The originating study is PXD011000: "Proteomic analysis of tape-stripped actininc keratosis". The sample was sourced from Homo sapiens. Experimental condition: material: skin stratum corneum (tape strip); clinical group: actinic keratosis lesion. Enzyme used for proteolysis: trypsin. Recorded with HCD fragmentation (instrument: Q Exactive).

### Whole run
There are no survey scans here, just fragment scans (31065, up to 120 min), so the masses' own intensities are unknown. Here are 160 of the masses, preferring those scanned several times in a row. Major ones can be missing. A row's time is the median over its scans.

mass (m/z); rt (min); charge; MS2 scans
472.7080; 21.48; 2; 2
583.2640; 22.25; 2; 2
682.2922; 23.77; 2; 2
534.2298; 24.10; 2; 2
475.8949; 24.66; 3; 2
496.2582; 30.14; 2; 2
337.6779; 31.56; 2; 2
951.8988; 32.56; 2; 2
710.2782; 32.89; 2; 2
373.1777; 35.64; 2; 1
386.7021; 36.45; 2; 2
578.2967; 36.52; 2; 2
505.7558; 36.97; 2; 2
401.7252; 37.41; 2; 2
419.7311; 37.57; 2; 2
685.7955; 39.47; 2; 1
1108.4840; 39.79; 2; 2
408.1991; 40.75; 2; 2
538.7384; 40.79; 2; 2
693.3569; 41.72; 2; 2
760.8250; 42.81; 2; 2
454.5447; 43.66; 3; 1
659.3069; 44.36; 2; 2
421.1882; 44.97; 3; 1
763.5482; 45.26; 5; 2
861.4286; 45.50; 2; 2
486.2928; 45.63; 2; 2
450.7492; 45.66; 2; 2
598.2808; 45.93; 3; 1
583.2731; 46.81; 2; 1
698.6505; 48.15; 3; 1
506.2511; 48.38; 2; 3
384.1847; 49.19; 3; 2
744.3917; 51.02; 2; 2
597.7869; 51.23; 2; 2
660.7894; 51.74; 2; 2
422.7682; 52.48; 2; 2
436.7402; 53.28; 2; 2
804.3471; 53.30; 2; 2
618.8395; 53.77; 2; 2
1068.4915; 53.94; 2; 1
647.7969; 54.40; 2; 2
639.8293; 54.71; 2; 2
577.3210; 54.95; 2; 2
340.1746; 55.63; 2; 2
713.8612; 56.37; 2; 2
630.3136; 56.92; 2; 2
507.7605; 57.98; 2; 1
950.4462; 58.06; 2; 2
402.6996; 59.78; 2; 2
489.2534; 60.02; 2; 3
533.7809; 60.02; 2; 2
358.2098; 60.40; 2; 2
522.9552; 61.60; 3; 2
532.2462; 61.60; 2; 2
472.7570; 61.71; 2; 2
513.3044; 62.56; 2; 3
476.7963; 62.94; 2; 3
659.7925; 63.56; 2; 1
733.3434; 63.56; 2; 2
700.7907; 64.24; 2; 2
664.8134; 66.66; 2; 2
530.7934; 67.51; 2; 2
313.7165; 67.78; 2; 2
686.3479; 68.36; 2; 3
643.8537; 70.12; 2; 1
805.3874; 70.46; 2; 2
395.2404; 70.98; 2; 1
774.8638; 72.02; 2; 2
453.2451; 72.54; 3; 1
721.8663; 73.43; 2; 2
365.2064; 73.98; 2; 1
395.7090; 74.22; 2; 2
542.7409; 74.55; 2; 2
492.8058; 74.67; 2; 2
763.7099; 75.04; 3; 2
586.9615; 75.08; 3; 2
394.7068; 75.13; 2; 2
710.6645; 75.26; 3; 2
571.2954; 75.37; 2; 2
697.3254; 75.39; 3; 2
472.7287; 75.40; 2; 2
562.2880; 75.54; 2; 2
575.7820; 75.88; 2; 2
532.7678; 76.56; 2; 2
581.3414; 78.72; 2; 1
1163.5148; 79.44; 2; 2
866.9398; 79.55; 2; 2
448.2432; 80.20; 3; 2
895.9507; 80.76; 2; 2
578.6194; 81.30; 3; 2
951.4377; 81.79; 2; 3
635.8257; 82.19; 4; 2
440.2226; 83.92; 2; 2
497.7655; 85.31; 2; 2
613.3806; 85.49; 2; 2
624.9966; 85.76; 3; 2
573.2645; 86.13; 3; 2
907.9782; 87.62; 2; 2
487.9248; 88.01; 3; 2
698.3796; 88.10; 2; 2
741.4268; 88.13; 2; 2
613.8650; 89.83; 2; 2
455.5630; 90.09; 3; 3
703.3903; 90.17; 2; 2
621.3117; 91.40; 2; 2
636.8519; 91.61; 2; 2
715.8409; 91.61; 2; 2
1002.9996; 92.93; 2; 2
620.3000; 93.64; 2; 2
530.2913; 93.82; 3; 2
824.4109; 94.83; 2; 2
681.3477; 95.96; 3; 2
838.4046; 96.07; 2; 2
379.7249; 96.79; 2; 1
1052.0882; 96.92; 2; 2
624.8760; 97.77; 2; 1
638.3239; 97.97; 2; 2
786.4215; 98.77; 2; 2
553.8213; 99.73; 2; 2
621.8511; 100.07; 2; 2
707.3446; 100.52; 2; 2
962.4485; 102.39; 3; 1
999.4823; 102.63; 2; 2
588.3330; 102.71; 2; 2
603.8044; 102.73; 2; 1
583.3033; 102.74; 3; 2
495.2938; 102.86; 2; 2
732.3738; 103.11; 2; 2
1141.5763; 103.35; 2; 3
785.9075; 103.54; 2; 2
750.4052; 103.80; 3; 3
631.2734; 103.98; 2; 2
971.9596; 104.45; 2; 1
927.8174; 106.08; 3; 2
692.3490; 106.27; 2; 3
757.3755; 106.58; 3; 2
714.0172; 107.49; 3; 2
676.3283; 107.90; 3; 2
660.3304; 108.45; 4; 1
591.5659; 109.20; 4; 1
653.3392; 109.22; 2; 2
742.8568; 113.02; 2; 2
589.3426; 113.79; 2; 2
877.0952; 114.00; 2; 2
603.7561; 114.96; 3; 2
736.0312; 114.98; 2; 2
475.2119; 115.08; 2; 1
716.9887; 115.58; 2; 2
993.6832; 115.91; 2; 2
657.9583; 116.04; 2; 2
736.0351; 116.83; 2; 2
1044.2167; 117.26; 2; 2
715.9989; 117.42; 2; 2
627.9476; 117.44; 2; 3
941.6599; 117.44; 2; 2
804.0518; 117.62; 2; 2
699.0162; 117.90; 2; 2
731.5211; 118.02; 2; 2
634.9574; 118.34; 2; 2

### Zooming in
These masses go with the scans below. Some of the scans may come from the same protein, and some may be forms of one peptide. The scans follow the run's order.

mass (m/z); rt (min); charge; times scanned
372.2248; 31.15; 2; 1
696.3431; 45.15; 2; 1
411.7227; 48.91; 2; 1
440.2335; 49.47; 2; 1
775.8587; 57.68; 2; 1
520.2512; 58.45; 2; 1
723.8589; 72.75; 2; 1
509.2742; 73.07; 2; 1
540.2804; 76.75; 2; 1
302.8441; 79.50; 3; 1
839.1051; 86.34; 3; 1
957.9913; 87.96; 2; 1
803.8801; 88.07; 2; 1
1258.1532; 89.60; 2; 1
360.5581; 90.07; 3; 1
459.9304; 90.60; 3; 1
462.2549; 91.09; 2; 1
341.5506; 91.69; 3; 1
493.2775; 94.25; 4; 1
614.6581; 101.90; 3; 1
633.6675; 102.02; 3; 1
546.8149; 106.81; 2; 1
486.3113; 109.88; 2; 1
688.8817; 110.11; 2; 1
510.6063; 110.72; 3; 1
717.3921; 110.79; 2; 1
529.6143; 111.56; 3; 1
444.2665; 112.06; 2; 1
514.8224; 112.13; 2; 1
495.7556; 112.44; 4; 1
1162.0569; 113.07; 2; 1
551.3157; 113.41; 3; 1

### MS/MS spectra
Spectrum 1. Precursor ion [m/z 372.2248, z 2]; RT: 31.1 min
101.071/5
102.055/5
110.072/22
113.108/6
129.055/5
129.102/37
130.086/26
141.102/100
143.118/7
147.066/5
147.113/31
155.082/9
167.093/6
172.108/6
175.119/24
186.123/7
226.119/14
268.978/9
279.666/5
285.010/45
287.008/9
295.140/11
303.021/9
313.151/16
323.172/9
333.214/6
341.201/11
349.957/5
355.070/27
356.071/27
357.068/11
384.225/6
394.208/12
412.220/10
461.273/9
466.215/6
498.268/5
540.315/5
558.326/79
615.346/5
Putative peptide: KGPSVQK
Posterior probability: 0.90
Alternatives: none close
Protein: Protein lin-28 homolog B (LIN28B, Q6ZN17)
Fragment annotation: 147.113 = y(1), 461.273 = y(4), 558.326 = y(5), 279.666 = y(5)++, 615.346 = y(6), 186.123 = b(2), 129.102 = y(1)-H2O, 130.086 = y(1)-NH3, 540.315 = y(5)-H2O, 412.220 = PSVQ internal, 101.071 = imm Q

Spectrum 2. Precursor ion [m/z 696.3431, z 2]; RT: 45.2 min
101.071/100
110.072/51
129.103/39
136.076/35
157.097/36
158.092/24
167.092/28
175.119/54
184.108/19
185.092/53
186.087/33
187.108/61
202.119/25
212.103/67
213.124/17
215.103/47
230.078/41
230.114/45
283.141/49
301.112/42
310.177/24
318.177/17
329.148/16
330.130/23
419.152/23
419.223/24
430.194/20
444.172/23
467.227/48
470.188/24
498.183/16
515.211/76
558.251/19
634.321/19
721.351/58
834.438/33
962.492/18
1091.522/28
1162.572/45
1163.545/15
Putative peptide: [+57.0215]-ATAEQISSQTGNK
Posterior probability: 0.65
Alternatives: none close
Protein: 2,4-dienoyl-CoA reductase [(3E)-enoyl-CoA-producing], mitochondrial (DECR1, Q16698), if the peptide is right
Fragment annotation: 318.177 = y(3), 419.223 = y(4), 634.321 = y(6), 721.351 = y(7), 834.438 = y(8), 962.492 = y(9), 1091.522 = y(10), 1162.572 = y(11), 230.114 = b(2), 430.194 = b(4), 558.251 = b(5), 129.103 = y(1)-H2O, 212.103 = b(2)-H2O, 283.141 = b(3)-H2O, 101.071 = a(1), 202.119 = a(2), 329.148 = AEQ internal

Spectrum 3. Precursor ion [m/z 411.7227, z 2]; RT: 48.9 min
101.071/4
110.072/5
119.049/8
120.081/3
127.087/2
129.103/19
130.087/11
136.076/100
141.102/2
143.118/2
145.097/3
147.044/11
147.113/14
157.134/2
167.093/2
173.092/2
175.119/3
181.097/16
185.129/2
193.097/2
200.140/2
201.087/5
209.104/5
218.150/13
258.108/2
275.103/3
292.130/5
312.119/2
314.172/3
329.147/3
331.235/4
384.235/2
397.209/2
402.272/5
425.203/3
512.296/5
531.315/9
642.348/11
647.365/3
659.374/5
Putative peptide: YQEALAK
Posterior probability: 0.99
Alternatives: none close
Protein: Superoxide dismutase [Mn], mitochondrial (SOD2, P04179)
Fragment annotation: 147.113 = y(1), 218.150 = y(2), 331.235 = y(3), 402.272 = y(4), 531.315 = y(5), 659.374 = y(6), 292.130 = b(2), 129.103 = y(1)-H2O, 130.087 = y(1)-NH3, 200.140 = y(2)-H2O, 642.348 = y(6)-NH3, 275.103 = b(2)-NH3, 157.134 = AL-CO internal, 173.092 = EA-CO internal, 185.129 = AL internal, 201.087 = EA internal, 258.108 = QE internal, 314.172 = EAL internal, 329.147 = QEA internal, 101.071 = imm Q, 136.076 = imm Y

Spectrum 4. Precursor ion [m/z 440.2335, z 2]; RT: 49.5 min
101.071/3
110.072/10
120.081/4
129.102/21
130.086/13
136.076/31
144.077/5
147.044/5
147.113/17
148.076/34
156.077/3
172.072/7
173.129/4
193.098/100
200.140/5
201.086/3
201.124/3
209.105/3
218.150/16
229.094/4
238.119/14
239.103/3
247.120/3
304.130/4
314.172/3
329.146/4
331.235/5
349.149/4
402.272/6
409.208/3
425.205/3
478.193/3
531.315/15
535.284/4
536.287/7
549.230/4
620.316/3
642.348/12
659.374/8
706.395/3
Compared with scan 3, this peptide measures about 57.02 Da heavier. The peaks in common include that scan's y(1), y(2), y(3), y(4), y(5) and y(6). Shifted by that mass: scan 3's b(2) to 349.149.
Putative peptide: [+57.0215]-YQEALAK
Posterior probability: 0.90
Alternatives: none close
Protein: Superoxide dismutase [Mn], mitochondrial (SOD2, P04179)
Fragment annotation: 147.113 = y(1), 218.150 = y(2), 331.235 = y(3), 402.272 = y(4), 531.315 = y(5), 659.374 = y(6), 349.149 = b(2), 478.193 = b(3), 549.230 = b(4), 129.102 = y(1)-H2O, 130.086 = y(1)-NH3, 200.140 = y(2)-H2O, 201.124 = y(2)-NH3, 642.348 = y(6)-NH3, 193.098 = a(1), 201.086 = EA internal, 314.172 = EAL internal, 329.146 = QEA internal, 101.071 = imm Q, 136.076 = imm Y

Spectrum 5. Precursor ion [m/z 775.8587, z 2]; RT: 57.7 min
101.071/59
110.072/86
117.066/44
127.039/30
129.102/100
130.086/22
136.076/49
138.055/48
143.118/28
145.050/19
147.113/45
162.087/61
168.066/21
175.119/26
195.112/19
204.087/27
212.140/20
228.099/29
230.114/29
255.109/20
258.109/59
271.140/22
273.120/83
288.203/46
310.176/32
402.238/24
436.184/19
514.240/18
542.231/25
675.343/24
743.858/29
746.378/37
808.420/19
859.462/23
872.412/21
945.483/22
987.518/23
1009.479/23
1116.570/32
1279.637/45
Putative peptide: [+57.0215]-AEFHHSIM[+15.9949]SQYK
Posterior probability: 0.30
Alternatives: AE[+57.0215]FHHSIM[+15.9949]SQYK - 0.05
Protein: Desmoglein-1 (DSG1, Q02413), if the peptide is right
Fragment annotation for the first candidate: 147.113 = y(1), 310.176 = y(2), 872.412 = y(7), 1009.479 = y(8), 258.109 = b(2), 542.231 = b(4), 129.102 = y(1)-H2O, 130.086 = y(1)-NH3, 808.420 = y(7)-CH4SO, 945.483 = y(8)-CH4SO, 101.071 = a(1), 230.114 = a(2), 514.240 = a(4), 743.858 = prec-CH4SO++, 110.072 = imm H, 136.076 = imm Y

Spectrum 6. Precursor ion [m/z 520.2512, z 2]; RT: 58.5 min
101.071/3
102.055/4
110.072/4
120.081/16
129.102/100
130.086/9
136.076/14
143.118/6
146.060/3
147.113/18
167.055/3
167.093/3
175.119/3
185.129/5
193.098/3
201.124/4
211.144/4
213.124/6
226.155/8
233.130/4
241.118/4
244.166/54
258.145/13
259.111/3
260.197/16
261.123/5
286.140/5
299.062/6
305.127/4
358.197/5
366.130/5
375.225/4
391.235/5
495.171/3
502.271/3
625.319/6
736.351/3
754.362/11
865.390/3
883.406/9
Putative peptide: [+57.0215]-VEESYDLK
Posterior probability: 0.90
Alternatives: none close
Protein: Serpin B3 (SERPINB3, P29508)
Fragment annotation: 147.113 = y(1), 260.197 = y(2), 375.225 = y(3), 625.319 = y(5), 754.362 = y(6), 883.406 = y(7), 286.140 = b(2), 130.086 = y(1)-NH3, 358.197 = y(3)-NH3, 736.351 = y(6)-H2O, 865.390 = y(7)-H2O, 129.102 = a(1), 258.145 = a(2), 366.130 = SYD internal, 495.171 = ESYD internal, 102.055 = imm E, 136.076 = imm Y

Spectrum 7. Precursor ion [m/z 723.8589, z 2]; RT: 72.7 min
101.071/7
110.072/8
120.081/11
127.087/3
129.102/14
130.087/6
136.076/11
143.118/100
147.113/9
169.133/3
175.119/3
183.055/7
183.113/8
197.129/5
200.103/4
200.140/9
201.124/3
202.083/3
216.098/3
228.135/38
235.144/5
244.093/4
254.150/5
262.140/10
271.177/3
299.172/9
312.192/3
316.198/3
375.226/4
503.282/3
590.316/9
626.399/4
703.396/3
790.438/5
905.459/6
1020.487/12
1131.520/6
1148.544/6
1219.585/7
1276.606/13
Putative peptide: [+57.0215]-LGAQDDSLSQIDK
Posterior probability: 0.85
Alternatives: none close
Protein: Serpin B7 (SERPINB7, O75635)
Fragment annotation: 147.113 = y(1), 262.140 = y(2), 375.226 = y(3), 503.282 = y(4), 590.316 = y(5), 703.396 = y(6), 790.438 = y(7), 905.459 = y(8), 1020.487 = y(9), 1148.544 = y(10), 1219.585 = y(11), 1276.606 = y(12), 228.135 = b(2), 299.172 = b(3), 129.102 = y(1)-H2O, 130.087 = y(1)-NH3, 1131.520 = y(10)-NH3, 143.118 = a(1), 200.140 = a(2), 271.177 = a(3), 183.113 = SL-H2O internal, 200.103 = AQ internal, 201.124 = SL internal, 216.098 = SQ internal, 244.093 = QD internal, 101.071 = imm Q

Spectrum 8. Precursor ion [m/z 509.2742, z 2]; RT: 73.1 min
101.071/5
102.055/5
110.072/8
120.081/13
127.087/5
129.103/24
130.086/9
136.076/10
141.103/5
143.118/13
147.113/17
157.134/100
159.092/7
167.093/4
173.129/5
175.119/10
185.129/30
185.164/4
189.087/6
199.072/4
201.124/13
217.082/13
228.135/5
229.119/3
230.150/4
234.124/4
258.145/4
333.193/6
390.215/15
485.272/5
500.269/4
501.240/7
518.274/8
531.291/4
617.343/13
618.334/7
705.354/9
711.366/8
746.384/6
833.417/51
Putative peptide: ALSEVQGWK
Posterior probability: 0.99
Alternatives: none close
Protein: Serpin A12 (SERPINA12, Q8IW75)
Fragment annotation: 147.113 = y(1), 333.193 = y(2), 390.215 = y(3), 518.274 = y(4), 617.343 = y(5), 746.384 = y(6), 833.417 = y(7), 185.129 = b(2), 500.269 = b(5), 129.103 = y(1)-H2O, 130.086 = y(1)-NH3, 157.134 = a(2), 173.129 = LS-CO internal, 189.087 = SE-CO internal, 199.072 = SE-H2O internal, 201.124 = LS internal, 217.082 = SE internal, 228.135 = VQ internal, 229.119 = EV internal, 101.071 = imm Q, 102.055 = imm E, 159.092 = imm W

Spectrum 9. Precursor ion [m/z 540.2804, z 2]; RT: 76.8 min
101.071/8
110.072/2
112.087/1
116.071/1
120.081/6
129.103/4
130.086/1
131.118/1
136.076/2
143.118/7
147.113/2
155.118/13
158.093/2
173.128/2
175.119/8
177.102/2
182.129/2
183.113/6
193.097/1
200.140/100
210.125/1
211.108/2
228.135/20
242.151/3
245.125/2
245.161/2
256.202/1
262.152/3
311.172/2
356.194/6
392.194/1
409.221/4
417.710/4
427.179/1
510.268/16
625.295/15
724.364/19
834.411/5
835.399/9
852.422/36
Putative peptide: [+57.0215]-GLQVDTFSR
Posterior probability: 0.65
Alternatives: none close
Protein: Serpin A12 (SERPINA12, Q8IW75), if the peptide is right
Fragment annotation: 175.119 = y(1), 262.152 = y(2), 409.221 = y(3), 510.268 = y(4), 625.295 = y(5), 724.364 = y(6), 852.422 = y(7), 228.135 = b(2), 356.194 = b(3), 158.093 = y(1)-NH3, 245.125 = y(2)-NH3, 392.194 = y(3)-NH3, 834.411 = y(7)-H2O, 835.399 = y(7)-NH3, 417.710 = y(7)-H2O++, 210.125 = b(2)-H2O, 200.140 = a(2), 242.151 = LQ internal, 101.071 = imm Q, 112.087 = imm R-NH3, 120.081 = imm F

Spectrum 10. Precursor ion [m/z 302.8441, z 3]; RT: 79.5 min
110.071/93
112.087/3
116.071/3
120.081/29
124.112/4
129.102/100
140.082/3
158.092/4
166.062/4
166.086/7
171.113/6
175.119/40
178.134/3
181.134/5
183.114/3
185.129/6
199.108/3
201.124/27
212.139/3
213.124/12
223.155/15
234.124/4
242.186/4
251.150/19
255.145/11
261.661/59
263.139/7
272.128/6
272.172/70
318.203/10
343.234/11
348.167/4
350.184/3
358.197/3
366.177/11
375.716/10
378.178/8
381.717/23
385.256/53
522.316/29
Putative peptide: [+57.0215]-VDLHLPR
Posterior probability: 0.90
Alternatives: none close
Protein: Serpin B3 (SERPINB3, P29508) (or a close relative)
Fragment annotation: 175.119 = y(1), 272.172 = y(2), 385.256 = y(3), 522.316 = y(4), 261.661 = y(4)++, 318.203 = y(5)++, 375.716 = y(6)++, 158.092 = y(1)-NH3, 255.145 = y(2)-NH3, 129.102 = a(1), 223.155 = LH-CO internal, 251.150 = LH internal, 366.177 = DLH internal, 110.071 = imm H, 112.087 = imm R-NH3

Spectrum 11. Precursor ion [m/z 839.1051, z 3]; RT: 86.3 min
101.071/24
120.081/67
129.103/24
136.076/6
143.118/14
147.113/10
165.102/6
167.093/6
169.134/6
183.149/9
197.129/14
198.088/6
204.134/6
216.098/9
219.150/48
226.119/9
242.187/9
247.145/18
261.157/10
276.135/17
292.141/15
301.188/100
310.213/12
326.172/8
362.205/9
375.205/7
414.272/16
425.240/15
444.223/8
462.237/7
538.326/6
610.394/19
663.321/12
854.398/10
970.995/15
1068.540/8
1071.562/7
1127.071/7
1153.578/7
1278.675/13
Putative peptide: VFQSLPH[+57.0215]ENKPLTLSNYQTNK
Posterior probability: 0.55
Alternatives: VFQSLPHE[+57.0215]NKPLTLSNYQTNK - 0.10
Protein: Cystatin-B (CSTB, P04080), if the peptide is right
Fragment annotation for the first candidate: 147.113 = y(1), 261.157 = y(2), 362.205 = y(3), 854.398 = y(7), 1068.540 = y(9), 1278.675 = y(11), 970.995 = y(16)++, 247.145 = b(2), 375.205 = b(3), 462.237 = b(4), 129.103 = y(1)-H2O, 444.223 = b(4)-H2O, 219.150 = a(2), 663.321 = PH[+57.0215]ENK internal, 101.071 = imm Q, 120.081 = imm F, 136.076 = imm Y

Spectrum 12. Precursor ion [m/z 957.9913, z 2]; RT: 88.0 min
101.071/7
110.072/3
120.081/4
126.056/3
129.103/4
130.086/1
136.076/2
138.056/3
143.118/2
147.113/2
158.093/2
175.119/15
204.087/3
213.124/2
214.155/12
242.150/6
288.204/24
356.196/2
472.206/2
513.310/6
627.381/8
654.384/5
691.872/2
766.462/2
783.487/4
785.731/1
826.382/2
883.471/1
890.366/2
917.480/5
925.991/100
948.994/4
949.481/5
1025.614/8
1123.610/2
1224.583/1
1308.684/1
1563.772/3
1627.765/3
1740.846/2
Putative peptide: [+57.0215]-ALNSM[+15.9949]GQDLERPLELR
Posterior probability: 0.40
Alternatives: none close
Protein: Desmoglein-1 (DSG1, Q02413), if the peptide is right
Fragment annotation: 175.119 = y(1), 288.204 = y(2), 627.381 = y(5), 783.487 = y(6), 1025.614 = y(8), 513.310 = y(8)++, 242.150 = b(2), 356.196 = b(3), 890.366 = b(8), 1627.765 = b(14), 1740.846 = b(15), 158.093 = y(1)-NH3, 766.462 = y(6)-NH3, 1123.610 = y(9)-NH3, 1308.684 = y(11)-NH3, 1563.772 = b(14)-CH4SO, 101.071 = a(1), 214.155 = a(2), 925.991 = prec-CH4SO++, 948.994 = prec-H2O++, 949.481 = prec-NH3++

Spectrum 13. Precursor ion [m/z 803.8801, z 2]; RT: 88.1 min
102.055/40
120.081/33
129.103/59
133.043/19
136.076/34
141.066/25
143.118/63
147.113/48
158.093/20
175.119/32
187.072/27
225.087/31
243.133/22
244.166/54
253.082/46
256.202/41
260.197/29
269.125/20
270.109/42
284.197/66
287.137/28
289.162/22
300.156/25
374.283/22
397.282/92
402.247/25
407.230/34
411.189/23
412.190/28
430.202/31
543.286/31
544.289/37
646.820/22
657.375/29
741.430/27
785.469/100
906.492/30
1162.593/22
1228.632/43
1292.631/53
Putative peptide: [+57.0215]-QEPSDSPM[+15.9949]FIINR
Posterior probability: 0.70
Alternatives: none close
Protein: Desmoglein-1 (DSG1, Q02413), if the peptide is right
Fragment annotation: 175.119 = y(1), 289.162 = y(2), 402.247 = y(3), 906.492 = y(7), 1292.631 = y(11), 646.820 = y(11)++, 1228.632 = y(11)-CH4SO, 158.093 = a(1), 287.137 = a(2), 102.055 = imm E, 120.081 = imm F

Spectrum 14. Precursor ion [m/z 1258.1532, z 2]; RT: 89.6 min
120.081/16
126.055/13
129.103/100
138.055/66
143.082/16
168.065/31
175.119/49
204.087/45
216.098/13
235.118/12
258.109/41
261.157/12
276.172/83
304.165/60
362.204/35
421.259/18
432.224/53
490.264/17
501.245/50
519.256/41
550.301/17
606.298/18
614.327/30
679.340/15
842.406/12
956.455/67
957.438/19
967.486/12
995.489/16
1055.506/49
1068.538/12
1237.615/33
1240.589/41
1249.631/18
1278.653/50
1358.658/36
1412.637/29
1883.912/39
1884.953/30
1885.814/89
Putative peptide: [+57.0215]-VFQSLPHENKPLTLSNYQTNK
Posterior probability: 0.75
Alternatives: none close
Protein: Cystatin-B (CSTB, P04080), if the peptide is right
Fragment annotation: 261.157 = y(2), 362.204 = y(3), 490.264 = y(4), 967.486 = y(8), 1068.538 = y(9), 1278.653 = y(11), 304.165 = b(2), 432.224 = b(3), 519.256 = b(4), 995.489 = b(8), 1237.615 = b(10), 501.245 = b(4)-H2O, 614.327 = b(5)-H2O, 129.103 = a(1), 276.172 = a(2), 1249.631 = prec-NH3++, 216.098 = QS internal, 235.118 = PH internal, 606.298 = PHENK internal, 120.081 = imm F

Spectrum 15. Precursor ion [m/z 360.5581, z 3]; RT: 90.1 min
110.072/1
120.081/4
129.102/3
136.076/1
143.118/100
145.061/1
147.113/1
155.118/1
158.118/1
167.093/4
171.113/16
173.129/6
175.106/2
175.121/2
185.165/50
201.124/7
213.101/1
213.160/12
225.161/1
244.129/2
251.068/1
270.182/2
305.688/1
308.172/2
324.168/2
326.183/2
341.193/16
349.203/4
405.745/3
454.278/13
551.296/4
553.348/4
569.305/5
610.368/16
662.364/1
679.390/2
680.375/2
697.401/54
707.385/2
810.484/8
Putative peptide: GLVLSGVLH[+57.0215]K
Posterior probability: 0.90
Alternatives: none close
Protein: Serpin B3 (SERPINB3, P29508)
Fragment annotation: 147.113 = y(1), 341.193 = y(2), 454.278 = y(3), 553.348 = y(4), 610.368 = y(5), 305.688 = y(5)++, 697.401 = y(6), 349.203 = y(6)++, 810.484 = y(7), 405.745 = y(7)++, 171.113 = b(2), 270.182 = b(3), 129.102 = y(1)-H2O, 324.168 = y(2)-NH3, 679.390 = y(6)-H2O, 680.375 = y(6)-NH3, 143.118 = a(2), 145.061 = SG internal, 173.129 = LS-CO internal, 185.165 = LV-CO internal, 201.124 = LS internal, 213.160 = LV internal, 244.129 = SGV internal, 308.172 = LH[+57.0215] internal, 110.072 = imm H

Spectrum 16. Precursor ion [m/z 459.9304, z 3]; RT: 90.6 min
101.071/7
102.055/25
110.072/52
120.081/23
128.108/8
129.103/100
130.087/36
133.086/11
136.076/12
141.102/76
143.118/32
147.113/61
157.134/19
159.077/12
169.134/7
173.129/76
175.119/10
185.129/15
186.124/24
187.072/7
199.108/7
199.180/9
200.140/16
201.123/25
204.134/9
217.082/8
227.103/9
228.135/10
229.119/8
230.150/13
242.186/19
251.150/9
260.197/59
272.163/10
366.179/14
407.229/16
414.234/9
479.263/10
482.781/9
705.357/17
Putative peptide: [+57.0215]-KLDPELHLDIK
Posterior probability: 0.35
Alternatives: none close
Protein: Interleukin enhancer-binding factor 2 (ILF2, Q12905), if the peptide is right
Fragment annotation: 147.113 = y(1), 260.197 = y(2), 482.781 = y(8)++, 186.124 = b(1), 414.234 = b(3), 129.103 = y(1)-H2O, 130.087 = y(1)-NH3, 242.186 = y(2)-H2O, 141.102 = b(2)-H2O++, 199.108 = b(3)-NH3++, 366.179 = HLD internal, 479.263 = LHLD internal, 705.357 = PELHLD internal, 102.055 = imm E, 110.072 = imm H

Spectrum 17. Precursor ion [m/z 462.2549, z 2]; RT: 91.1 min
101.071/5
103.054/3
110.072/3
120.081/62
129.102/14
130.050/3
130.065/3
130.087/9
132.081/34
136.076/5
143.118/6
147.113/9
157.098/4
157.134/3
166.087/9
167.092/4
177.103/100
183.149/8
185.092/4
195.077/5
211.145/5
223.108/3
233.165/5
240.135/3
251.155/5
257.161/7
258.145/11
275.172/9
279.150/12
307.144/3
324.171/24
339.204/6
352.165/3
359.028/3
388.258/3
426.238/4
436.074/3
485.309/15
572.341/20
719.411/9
Putative peptide: [+57.0215]-FFSPLQK
Posterior probability: 0.90
Alternatives: none close
Protein: 2,4-dienoyl-CoA reductase [(3E)-enoyl-CoA-producing], mitochondrial (DECR1, Q16698)
Fragment annotation: 147.113 = y(1), 275.172 = y(2), 388.258 = y(3), 485.309 = y(4), 572.341 = y(5), 719.411 = y(6), 352.165 = b(2), 129.102 = y(1)-H2O, 130.087 = y(1)-NH3, 257.161 = y(2)-H2O, 258.145 = y(2)-NH3, 177.103 = a(1), 324.171 = a(2), 157.098 = SP-CO internal, 183.149 = PL-CO internal, 185.092 = SP internal, 211.145 = PL internal, 339.204 = PLQ internal, 426.238 = SPLQ internal, 101.071 = imm Q, 120.081 = imm F

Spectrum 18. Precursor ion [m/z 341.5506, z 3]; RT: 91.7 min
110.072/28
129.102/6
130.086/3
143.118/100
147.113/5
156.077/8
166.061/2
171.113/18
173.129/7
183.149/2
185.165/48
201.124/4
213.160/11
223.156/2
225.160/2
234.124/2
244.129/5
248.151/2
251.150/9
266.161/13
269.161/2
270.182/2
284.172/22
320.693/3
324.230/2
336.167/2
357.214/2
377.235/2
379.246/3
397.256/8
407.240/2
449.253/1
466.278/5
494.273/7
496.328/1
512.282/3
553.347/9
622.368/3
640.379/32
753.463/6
Against scan 15, the neutral mass is about 57.02 Da lighter. Shared peaks include that scan's b(2), b(3) and y(1). Moved by the same mass: that scan's y(2) to 284.172, y(3) to 397.256, y(4) to 496.328, y(5) to 553.347, y(6) to 640.379.
Putative peptide: GLVLSGVLHK
Posterior probability: 0.99
Alternatives: none close
Protein: Serpin B3 (SERPINB3, P29508)
Fragment annotation: 147.113 = y(1), 284.172 = y(2), 397.256 = y(3), 496.328 = y(4), 553.347 = y(5), 640.379 = y(6), 320.693 = y(6)++, 753.463 = y(7), 377.235 = y(7)++, 171.113 = b(2), 270.182 = b(3), 129.102 = y(1)-H2O, 130.086 = y(1)-NH3, 266.161 = y(2)-H2O, 379.246 = y(3)-H2O, 622.368 = y(6)-H2O, 143.118 = a(2), 173.129 = LS-CO internal, 185.165 = LV-CO internal, 201.124 = LS internal, 213.160 = LV internal, 223.156 = LH-CO internal, 244.129 = SGV internal, 251.150 = LH internal, 357.214 = VLSG internal, 407.240 = GVLH internal, 110.072 = imm H

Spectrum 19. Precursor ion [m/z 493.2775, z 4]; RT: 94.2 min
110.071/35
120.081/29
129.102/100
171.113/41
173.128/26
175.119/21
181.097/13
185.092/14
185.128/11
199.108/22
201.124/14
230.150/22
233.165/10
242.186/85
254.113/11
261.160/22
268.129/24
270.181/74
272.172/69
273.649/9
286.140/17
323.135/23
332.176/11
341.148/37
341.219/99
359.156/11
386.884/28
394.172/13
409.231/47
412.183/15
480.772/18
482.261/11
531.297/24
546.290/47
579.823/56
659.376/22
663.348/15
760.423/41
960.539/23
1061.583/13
Putative peptide: [+57.0215]-VIAPSSSLPTSLTIHHPR
Posterior probability: 0.70
Alternatives: none close
Protein: Desmoglein-1 (DSG1, Q02413), if the peptide is right
Fragment annotation: 175.119 = y(1), 272.172 = y(2), 409.231 = y(3), 546.290 = y(4), 273.649 = y(4)++, 659.376 = y(5), 760.423 = y(6), 960.539 = y(8), 480.772 = y(8)++, 1061.583 = y(9), 531.297 = y(9)++, 579.823 = y(10)++, 386.884 = y(10)+++, 270.181 = b(2), 341.219 = b(3), 129.102 = a(1), 242.186 = a(2), 171.113 = PT-CO internal, 173.128 = SL-CO internal, 181.097 = PT-H2O internal, 185.092 = PS internal, 185.128 = IA internal, 199.108 = PT internal, 201.124 = SL internal, 268.129 = PTS-H2O internal, 286.140 = PTS internal, 359.156 = PSSS internal, 110.071 = imm H

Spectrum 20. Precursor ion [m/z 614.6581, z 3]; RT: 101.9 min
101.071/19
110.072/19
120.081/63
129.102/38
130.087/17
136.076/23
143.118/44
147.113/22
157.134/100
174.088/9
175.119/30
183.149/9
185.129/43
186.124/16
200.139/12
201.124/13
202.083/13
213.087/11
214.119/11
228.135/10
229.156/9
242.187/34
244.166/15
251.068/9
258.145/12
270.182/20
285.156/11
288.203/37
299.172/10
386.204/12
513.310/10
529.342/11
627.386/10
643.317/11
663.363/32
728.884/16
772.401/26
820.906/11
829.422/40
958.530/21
Putative peptide: ALNSMGQDLERPLELR
Posterior probability: 0.99
Alternatives: none close
Protein: Desmoglein-1 (DSG1, Q02413)
Fragment annotation: 175.119 = y(1), 288.203 = y(2), 627.386 = y(5), 513.310 = y(8)++, 663.363 = y(11)++, 728.884 = y(12)++, 772.401 = y(13)++, 829.422 = y(14)++, 185.129 = b(2), 299.172 = b(3), 386.204 = b(4), 820.906 = y(14)-NH3++, 157.134 = a(2), 174.088 = NS-CO internal, 200.139 = LN-CO internal, 202.083 = NS internal, 228.135 = LN internal, 101.071 = imm Q

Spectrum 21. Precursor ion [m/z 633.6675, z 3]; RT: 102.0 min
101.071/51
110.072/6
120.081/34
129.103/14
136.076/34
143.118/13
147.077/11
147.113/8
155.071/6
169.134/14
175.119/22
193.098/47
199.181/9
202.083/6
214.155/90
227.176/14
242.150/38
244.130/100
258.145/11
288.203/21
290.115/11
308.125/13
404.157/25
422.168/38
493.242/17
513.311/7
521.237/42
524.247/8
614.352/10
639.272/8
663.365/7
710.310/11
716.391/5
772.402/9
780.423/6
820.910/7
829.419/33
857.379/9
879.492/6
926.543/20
Putative peptide: [+57.0215]-ALNSMGQDLERPLELR
Posterior probability: 0.30
Alternatives: none close
Protein: Desmoglein-1 (DSG1, Q02413), if the peptide is right
Fragment annotation: 175.119 = y(1), 288.203 = y(2), 513.311 = y(8)++, 663.365 = y(11)++, 772.402 = y(13)++, 829.419 = y(14)++, 242.150 = b(2), 820.910 = y(14)-NH3++, 101.071 = a(1), 214.155 = a(2)

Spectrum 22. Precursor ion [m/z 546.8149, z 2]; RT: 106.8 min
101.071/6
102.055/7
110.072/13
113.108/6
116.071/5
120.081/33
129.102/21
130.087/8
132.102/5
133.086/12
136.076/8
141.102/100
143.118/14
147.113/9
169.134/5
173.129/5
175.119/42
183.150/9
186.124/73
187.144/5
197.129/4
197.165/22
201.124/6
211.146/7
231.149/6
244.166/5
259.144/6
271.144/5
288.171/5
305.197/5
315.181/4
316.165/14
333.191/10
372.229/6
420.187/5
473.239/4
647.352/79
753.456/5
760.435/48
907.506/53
Putative peptide: [+57.0215]-KFLPLFDR
Posterior probability: 0.85
Alternatives: none close
Protein: 10 kDa heat shock protein, mitochondrial (HSPE1, P61604)
Fragment annotation: 175.119 = y(1), 647.352 = y(5), 760.435 = y(6), 907.506 = y(7), 186.124 = b(1), 333.191 = b(2), 420.187 = y(3)-NH3, 315.181 = b(2)-H2O, 316.165 = b(2)-NH3, 305.197 = a(2), 183.150 = LP-CO internal, 211.146 = LP internal, 473.239 = PLFD internal, 120.081 = imm F

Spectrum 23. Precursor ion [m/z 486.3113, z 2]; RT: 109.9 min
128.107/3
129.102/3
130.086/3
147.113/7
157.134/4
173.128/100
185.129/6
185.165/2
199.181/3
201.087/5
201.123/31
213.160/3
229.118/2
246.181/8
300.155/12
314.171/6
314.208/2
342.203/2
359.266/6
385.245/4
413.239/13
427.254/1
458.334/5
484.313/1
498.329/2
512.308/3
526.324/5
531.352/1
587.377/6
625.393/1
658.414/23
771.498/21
Putative peptide: SLIAEVLVK
Posterior probability: 0.99
Alternatives: none close
Protein: Secretoglobin family 1D member 2 (SCGB1D2, O95969)
Fragment annotation: 147.113 = y(1), 246.181 = y(2), 359.266 = y(3), 458.334 = y(4), 587.377 = y(5), 658.414 = y(6), 771.498 = y(7), 201.123 = b(2), 314.208 = b(3), 385.245 = b(4), 129.102 = y(1)-H2O, 130.086 = y(1)-NH3, 173.128 = a(2), 157.134 = IA-CO internal, 185.129 = IA internal, 185.165 = VL-CO internal, 201.087 = AE internal, 213.160 = VL internal, 229.118 = EV internal, 300.155 = AEV internal, 314.171 = IAE internal, 342.203 = EVL internal, 413.239 = IAEV internal, 427.254 = LIAE internal

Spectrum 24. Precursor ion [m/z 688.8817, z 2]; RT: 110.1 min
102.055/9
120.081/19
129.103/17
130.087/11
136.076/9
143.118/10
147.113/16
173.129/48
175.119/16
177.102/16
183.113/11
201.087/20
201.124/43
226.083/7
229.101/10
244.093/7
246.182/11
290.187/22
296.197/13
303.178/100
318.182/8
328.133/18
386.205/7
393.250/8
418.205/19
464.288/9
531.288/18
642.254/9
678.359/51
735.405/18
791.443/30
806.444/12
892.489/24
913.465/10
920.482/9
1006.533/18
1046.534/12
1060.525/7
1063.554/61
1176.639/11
Putative peptide: LSIGNTLFIDQR
Posterior probability: 0.99
Alternatives: none close
Protein: Serpin A12 (SERPINA12, Q8IW75)
Fragment annotation: 175.119 = y(1), 303.178 = y(2), 418.205 = y(3), 531.288 = y(4), 678.359 = y(5), 791.443 = y(6), 892.489 = y(7), 1006.533 = y(8), 1063.554 = y(9), 1176.639 = y(10), 201.124 = b(2), 1046.534 = y(9)-NH3, 183.113 = b(2)-H2O, 296.197 = b(3)-H2O, 173.129 = a(2), 244.093 = DQ internal, 386.205 = IGNT internal, 120.081 = imm F

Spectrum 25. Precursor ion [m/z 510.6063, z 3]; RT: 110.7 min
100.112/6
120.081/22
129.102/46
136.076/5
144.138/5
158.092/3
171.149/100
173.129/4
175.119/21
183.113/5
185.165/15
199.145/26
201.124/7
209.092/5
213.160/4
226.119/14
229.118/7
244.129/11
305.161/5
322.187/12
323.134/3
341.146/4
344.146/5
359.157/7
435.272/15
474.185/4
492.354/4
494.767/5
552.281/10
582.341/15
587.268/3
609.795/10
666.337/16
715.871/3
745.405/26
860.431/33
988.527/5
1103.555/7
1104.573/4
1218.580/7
Putative peptide: VVLDDKDYFLFR
Posterior probability: 0.99
Alternatives: none close
Protein: 10 kDa heat shock protein, mitochondrial (HSPE1, P61604)
Fragment annotation: 175.119 = y(1), 322.187 = y(2), 435.272 = y(3), 582.341 = y(4), 745.405 = y(5), 860.431 = y(6), 988.527 = y(7), 494.767 = y(7)++, 1103.555 = y(8), 552.281 = y(8)++, 1218.580 = y(9), 609.795 = y(9)++, 666.337 = y(10)++, 715.871 = y(11)++, 199.145 = b(2), 158.092 = y(1)-NH3, 305.161 = y(2)-NH3, 171.149 = a(2), 185.165 = VL-CO internal, 201.124 = LD-CO internal, 213.160 = VL internal, 229.118 = LD internal, 244.129 = DK internal, 344.146 = LDD internal, 359.157 = DDK internal, 474.185 = DDKD internal, 120.081 = imm F, 136.076 = imm Y

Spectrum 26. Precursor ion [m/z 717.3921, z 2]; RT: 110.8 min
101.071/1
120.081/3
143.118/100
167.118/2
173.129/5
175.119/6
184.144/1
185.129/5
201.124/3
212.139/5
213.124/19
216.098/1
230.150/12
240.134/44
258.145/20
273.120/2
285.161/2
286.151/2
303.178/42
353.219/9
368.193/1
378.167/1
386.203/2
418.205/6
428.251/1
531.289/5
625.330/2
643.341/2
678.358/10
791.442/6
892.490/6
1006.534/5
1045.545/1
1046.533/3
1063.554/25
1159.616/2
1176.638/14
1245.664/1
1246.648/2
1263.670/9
Relative to scan 24, the neutral mass is about 57.02 Da heavier. Shared peaks include that scan's y(3), y(4), y(5), y(6), y(7), y(8), y(9) and y(10). Shifted by that mass: that scan's b(2) to 258.145.
Putative peptide: [+57.0215]-LSIGNTLFIDQR
Posterior probability: 0.85
Alternatives: none close
Protein: Serpin A12 (SERPINA12, Q8IW75)
Fragment annotation: 175.119 = y(1), 303.178 = y(2), 418.205 = y(3), 531.289 = y(4), 678.358 = y(5), 791.442 = y(6), 892.490 = y(7), 1006.534 = y(8), 1063.554 = y(9), 1176.638 = y(10), 1263.670 = y(11), 258.145 = b(2), 428.251 = b(4), 643.341 = b(6), 286.151 = y(2)-NH3, 1045.545 = y(9)-H2O, 1046.533 = y(9)-NH3, 1159.616 = y(10)-NH3, 1245.664 = y(11)-H2O, 1246.648 = y(11)-NH3, 240.134 = b(2)-H2O, 353.219 = b(3)-H2O, 625.330 = b(6)-H2O, 143.118 = a(1), 230.150 = a(2), 173.129 = SI-CO internal, 201.124 = SI internal, 216.098 = NT internal, 273.120 = GNT internal, 386.203 = IGNT internal, 101.071 = imm Q, 120.081 = imm F

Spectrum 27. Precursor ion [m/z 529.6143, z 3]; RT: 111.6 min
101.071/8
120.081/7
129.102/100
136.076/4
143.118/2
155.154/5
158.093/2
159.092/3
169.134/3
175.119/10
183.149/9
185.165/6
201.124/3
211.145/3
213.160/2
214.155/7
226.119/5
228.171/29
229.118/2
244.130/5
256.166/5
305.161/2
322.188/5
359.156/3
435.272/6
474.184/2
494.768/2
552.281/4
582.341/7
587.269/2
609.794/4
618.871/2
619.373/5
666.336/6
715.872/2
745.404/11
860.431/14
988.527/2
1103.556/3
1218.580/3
Compared with scan 25, this peptide measures about 57.02 Da heavier. Recurring here: scan 25's y(7), y(7)++, y(8), y(8)++, y(9), y(9)++, y(10)++ and y(11)++. Shifted by that mass: that scan's b(2) to 256.166.
Putative peptide: [+57.0215]-VVLDDKDYFLFR
Posterior probability: 0.85
Alternatives: none close
Protein: 10 kDa heat shock protein, mitochondrial (HSPE1, P61604)
Fragment annotation: 175.119 = y(1), 322.188 = y(2), 435.272 = y(3), 582.341 = y(4), 745.404 = y(5), 860.431 = y(6), 988.527 = y(7), 494.768 = y(7)++, 1103.556 = y(8), 552.281 = y(8)++, 1218.580 = y(9), 609.794 = y(9)++, 666.336 = y(10)++, 715.872 = y(11)++, 256.166 = b(2), 158.093 = y(1)-NH3, 305.161 = y(2)-NH3, 129.102 = a(1), 228.171 = a(2), 185.165 = VL-CO internal, 201.124 = LD-CO internal, 213.160 = VL internal, 229.118 = LD internal, 244.130 = DK internal, 359.156 = DDK internal, 474.184 = DDKD internal, 120.081 = imm F, 136.076 = imm Y

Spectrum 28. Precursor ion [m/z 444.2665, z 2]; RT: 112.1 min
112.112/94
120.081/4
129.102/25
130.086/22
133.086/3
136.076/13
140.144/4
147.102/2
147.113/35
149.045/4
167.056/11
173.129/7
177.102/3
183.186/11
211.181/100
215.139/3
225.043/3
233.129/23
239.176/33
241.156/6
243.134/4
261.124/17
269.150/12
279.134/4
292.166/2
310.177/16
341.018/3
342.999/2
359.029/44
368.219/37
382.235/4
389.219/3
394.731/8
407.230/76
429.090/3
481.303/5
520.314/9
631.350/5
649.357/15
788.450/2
Putative peptide: no reliable match

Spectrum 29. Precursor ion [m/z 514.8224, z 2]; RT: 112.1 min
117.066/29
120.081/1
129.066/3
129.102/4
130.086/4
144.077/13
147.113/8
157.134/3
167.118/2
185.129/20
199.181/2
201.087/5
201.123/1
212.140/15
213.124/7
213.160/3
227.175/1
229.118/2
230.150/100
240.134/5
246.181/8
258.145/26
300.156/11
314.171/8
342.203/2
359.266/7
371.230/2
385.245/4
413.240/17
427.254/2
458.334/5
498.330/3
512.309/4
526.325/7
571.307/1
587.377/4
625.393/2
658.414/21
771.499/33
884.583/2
Compared with scan 23, the neutral mass is about 57.02 Da heavier. Shared peaks include that scan's y(1), y(2), y(3), y(4), y(5), y(6) and y(7). Moved by the same mass: that scan's b(2) to 258.145, b(3) to 371.230.
Putative peptide: [+57.0215]-SLIAEVLVK
Posterior probability: 0.85
Alternatives: none close
Protein: Secretoglobin family 1D member 2 (SCGB1D2, O95969)
Fragment annotation: 147.113 = y(1), 246.181 = y(2), 359.266 = y(3), 458.334 = y(4), 587.377 = y(5), 658.414 = y(6), 771.499 = y(7), 884.583 = y(8), 258.145 = b(2), 371.230 = b(3), 571.307 = b(5), 129.102 = y(1)-H2O, 130.086 = y(1)-NH3, 240.134 = b(2)-H2O, 117.066 = a(1), 230.150 = a(2), 157.134 = IA-CO internal, 185.129 = IA internal, 199.181 = LI-CO internal, 201.087 = AE internal, 201.123 = EV-CO internal, 213.160 = VL internal, 227.175 = LI internal, 229.118 = EV internal, 300.156 = AEV internal, 314.171 = IAE internal, 342.203 = EVL internal, 413.240 = IAEV internal, 427.254 = LIAE internal

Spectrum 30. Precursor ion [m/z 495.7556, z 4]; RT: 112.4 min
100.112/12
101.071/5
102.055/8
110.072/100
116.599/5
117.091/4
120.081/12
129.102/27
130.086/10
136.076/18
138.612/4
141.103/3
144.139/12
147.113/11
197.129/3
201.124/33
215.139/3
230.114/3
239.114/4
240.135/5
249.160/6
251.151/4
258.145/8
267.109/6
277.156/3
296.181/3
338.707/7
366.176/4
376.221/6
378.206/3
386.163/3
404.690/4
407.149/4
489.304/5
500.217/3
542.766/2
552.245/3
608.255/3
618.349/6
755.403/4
Putative peptide: DLHEGFHYIIHELTQK
Posterior probability: 0.99
Alternatives: none close
Protein: Serpin A12 (SERPINA12, Q8IW75)
Fragment annotation: 147.113 = y(1), 376.221 = y(3), 489.304 = y(4), 618.349 = y(5), 755.403 = y(6), 378.206 = y(6)++, 366.176 = b(3), 552.245 = b(5), 500.217 = b(8)++, 129.102 = y(1)-H2O, 130.086 = y(1)-NH3, 258.145 = y(2)-NH3, 201.124 = a(2), 197.129 = LT-H2O internal, 215.139 = LT internal, 230.114 = TQ internal, 239.114 = HE-CO internal, 249.160 = YI-CO internal, 251.151 = LH internal, 267.109 = HE internal, 277.156 = YI internal, 101.071 = imm Q, 102.055 = imm E, 110.072 = imm H, 120.081 = imm F, 136.076 = imm Y

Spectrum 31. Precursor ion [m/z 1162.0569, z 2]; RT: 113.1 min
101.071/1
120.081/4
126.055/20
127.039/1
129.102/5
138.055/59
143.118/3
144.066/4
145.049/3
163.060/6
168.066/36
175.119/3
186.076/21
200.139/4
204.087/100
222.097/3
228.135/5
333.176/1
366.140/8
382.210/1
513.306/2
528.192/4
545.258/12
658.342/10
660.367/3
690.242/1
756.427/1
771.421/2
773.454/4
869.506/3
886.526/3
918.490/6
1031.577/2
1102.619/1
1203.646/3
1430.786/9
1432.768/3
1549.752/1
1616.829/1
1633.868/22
Putative peptide: N[+892.3172]ITAIFILPDEGK
Posterior probability: 0.90
Alternatives: none close
Protein: Serpin A12 (SERPINA12, Q8IW75)
Fragment annotation: 333.176 = y(3), 545.258 = y(5), 658.342 = y(6), 771.421 = y(7), 918.490 = y(8), 1031.577 = y(9), 1102.619 = y(10), 1203.646 = y(11), 228.135 = b(2), 513.306 = b(5), 660.367 = b(6), 773.454 = b(7), 886.526 = b(8), 129.102 = y(1)-H2O, 382.210 = b(4)-H2O, 756.427 = b(7)-NH3, 869.506 = b(8)-NH3, 200.139 = a(2), 138.055 = HexNAc fragment, 144.066 = HexNAc fragment, 168.066 = HexNAc-2H2O, 186.076 = HexNAc-H2O, 204.087 = HexNAc, 366.140 = HexHexNAc, 528.192 = Hex2HexNAc, 1430.786 = Y0, 1633.868 = Y1, 120.081 = imm F

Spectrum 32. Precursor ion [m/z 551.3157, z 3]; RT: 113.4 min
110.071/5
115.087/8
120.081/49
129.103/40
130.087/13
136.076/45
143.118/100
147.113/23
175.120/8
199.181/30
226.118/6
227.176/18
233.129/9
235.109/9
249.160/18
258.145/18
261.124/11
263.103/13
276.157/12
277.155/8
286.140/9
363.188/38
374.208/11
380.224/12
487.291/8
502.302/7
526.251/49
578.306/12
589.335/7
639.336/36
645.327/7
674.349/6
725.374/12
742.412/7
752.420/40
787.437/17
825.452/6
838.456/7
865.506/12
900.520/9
Putative peptide: [+57.0215]-IDKPYLLLIYSEK
Posterior probability: 0.65
Alternatives: ID[+57.0215]KPYLLLIYSEK - 0.05
Protein: Serpin A12 (SERPINA12, Q8IW75), if the peptide is right
Fragment annotation for the first candidate: 147.113 = y(1), 276.157 = y(2), 363.188 = y(3), 526.251 = y(4), 639.336 = y(5), 752.420 = y(6), 865.506 = y(7), 286.140 = b(2), 674.349 = b(5), 787.437 = b(6), 900.520 = b(7), 129.103 = y(1)-H2O, 130.087 = y(1)-NH3, 143.118 = a(1), 258.145 = a(2), 199.181 = LL-CO internal, 227.176 = LL internal, 233.129 = PY-CO internal, 249.160 = YL-CO internal, 261.124 = PY internal, 277.155 = YL internal, 374.208 = PYL internal, 487.291 = PYLL internal, 502.302 = KPYL internal, 136.076 = imm Y

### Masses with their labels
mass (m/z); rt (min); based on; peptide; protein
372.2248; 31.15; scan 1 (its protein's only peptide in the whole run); KGPSVQK; LIN28B (rests on one peptide)
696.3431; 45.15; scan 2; [+57.0215]-ATAEQISSQTGNK (uncertain); DECR1, if the peptide is right
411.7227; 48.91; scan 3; YQEALAK; SOD2
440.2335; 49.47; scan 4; [+57.0215]-YQEALAK; SOD2
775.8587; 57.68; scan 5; [+57.0215]-AEFHHSIM[+15.9949]SQYK (only a guess); DSG1, if the peptide is right
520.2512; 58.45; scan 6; [+57.0215]-VEESYDLK; SERPINB3
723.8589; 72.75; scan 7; [+57.0215]-LGAQDDSLSQIDK; SERPINB7
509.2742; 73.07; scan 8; ALSEVQGWK; SERPINA12
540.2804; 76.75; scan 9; [+57.0215]-GLQVDTFSR (uncertain); SERPINA12, if the peptide is right
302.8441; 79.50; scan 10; [+57.0215]-VDLHLPR; SERPINB3 (or a close relative)
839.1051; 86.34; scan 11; VFQSLPH[+57.0215]ENKPLTLSNYQTNK (uncertain); CSTB, if the peptide is right
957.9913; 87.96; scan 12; [+57.0215]-ALNSM[+15.9949]GQDLERPLELR (only a guess); DSG1, if the peptide is right
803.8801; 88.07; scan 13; [+57.0215]-QEPSDSPM[+15.9949]FIINR (uncertain); DSG1, if the peptide is right
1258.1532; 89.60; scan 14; [+57.0215]-VFQSLPHENKPLTLSNYQTNK (uncertain); CSTB, if the peptide is right
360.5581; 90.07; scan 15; GLVLSGVLH[+57.0215]K; SERPINB3
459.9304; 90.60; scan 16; [+57.0215]-KLDPELHLDIK (only a guess); ILF2, if the peptide is right
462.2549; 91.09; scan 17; [+57.0215]-FFSPLQK; DECR1
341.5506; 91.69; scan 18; GLVLSGVLHK; SERPINB3
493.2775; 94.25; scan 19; [+57.0215]-VIAPSSSLPTSLTIHHPR (uncertain); DSG1, if the peptide is right
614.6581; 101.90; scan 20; ALNSMGQDLERPLELR; DSG1
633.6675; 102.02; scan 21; [+57.0215]-ALNSMGQDLERPLELR (only a guess); DSG1, if the peptide is right
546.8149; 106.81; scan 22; [+57.0215]-KFLPLFDR; HSPE1
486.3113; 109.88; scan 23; SLIAEVLVK; SCGB1D2
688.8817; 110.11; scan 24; LSIGNTLFIDQR; SERPINA12
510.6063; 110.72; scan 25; VVLDDKDYFLFR; HSPE1
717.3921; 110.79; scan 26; [+57.0215]-LSIGNTLFIDQR; SERPINA12
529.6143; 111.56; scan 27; [+57.0215]-VVLDDKDYFLFR; HSPE1
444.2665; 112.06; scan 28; not assigned; -
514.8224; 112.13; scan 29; [+57.0215]-SLIAEVLVK; SCGB1D2
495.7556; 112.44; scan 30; DLHEGFHYIIHELTQK; SERPINA12
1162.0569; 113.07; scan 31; N[+892.3172]ITAIFILPDEGK; SERPINA12
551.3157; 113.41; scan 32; [+57.0215]-IDKPYLLLIYSEK (uncertain); SERPINA12, if the peptide is right

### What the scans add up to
- Scans 6, 10, 15 and 18: 3 peptides of Serpin B3 (SERPINB3, P29508). These scans cover residues 280-286, 289-296 and 322-331 of its 390 residues. 1 of the peptides could also come from a close relative.
- Scans 8, 24, 26, 30 and 31: 4 peptides of Serpin A12 (SERPINA12, Q8IW75). These scans cover residues 32-40, 111-126, 132-143 and 267-279 of its 414 residues. Scans 9 and 32 may belong here too.
- Scans 22, 25 and 27: 2 peptides of 10 kDa heat shock protein, mitochondrial (HSPE1, P61604). These scans cover residues 8-15 and 81-92 of its 102 residues.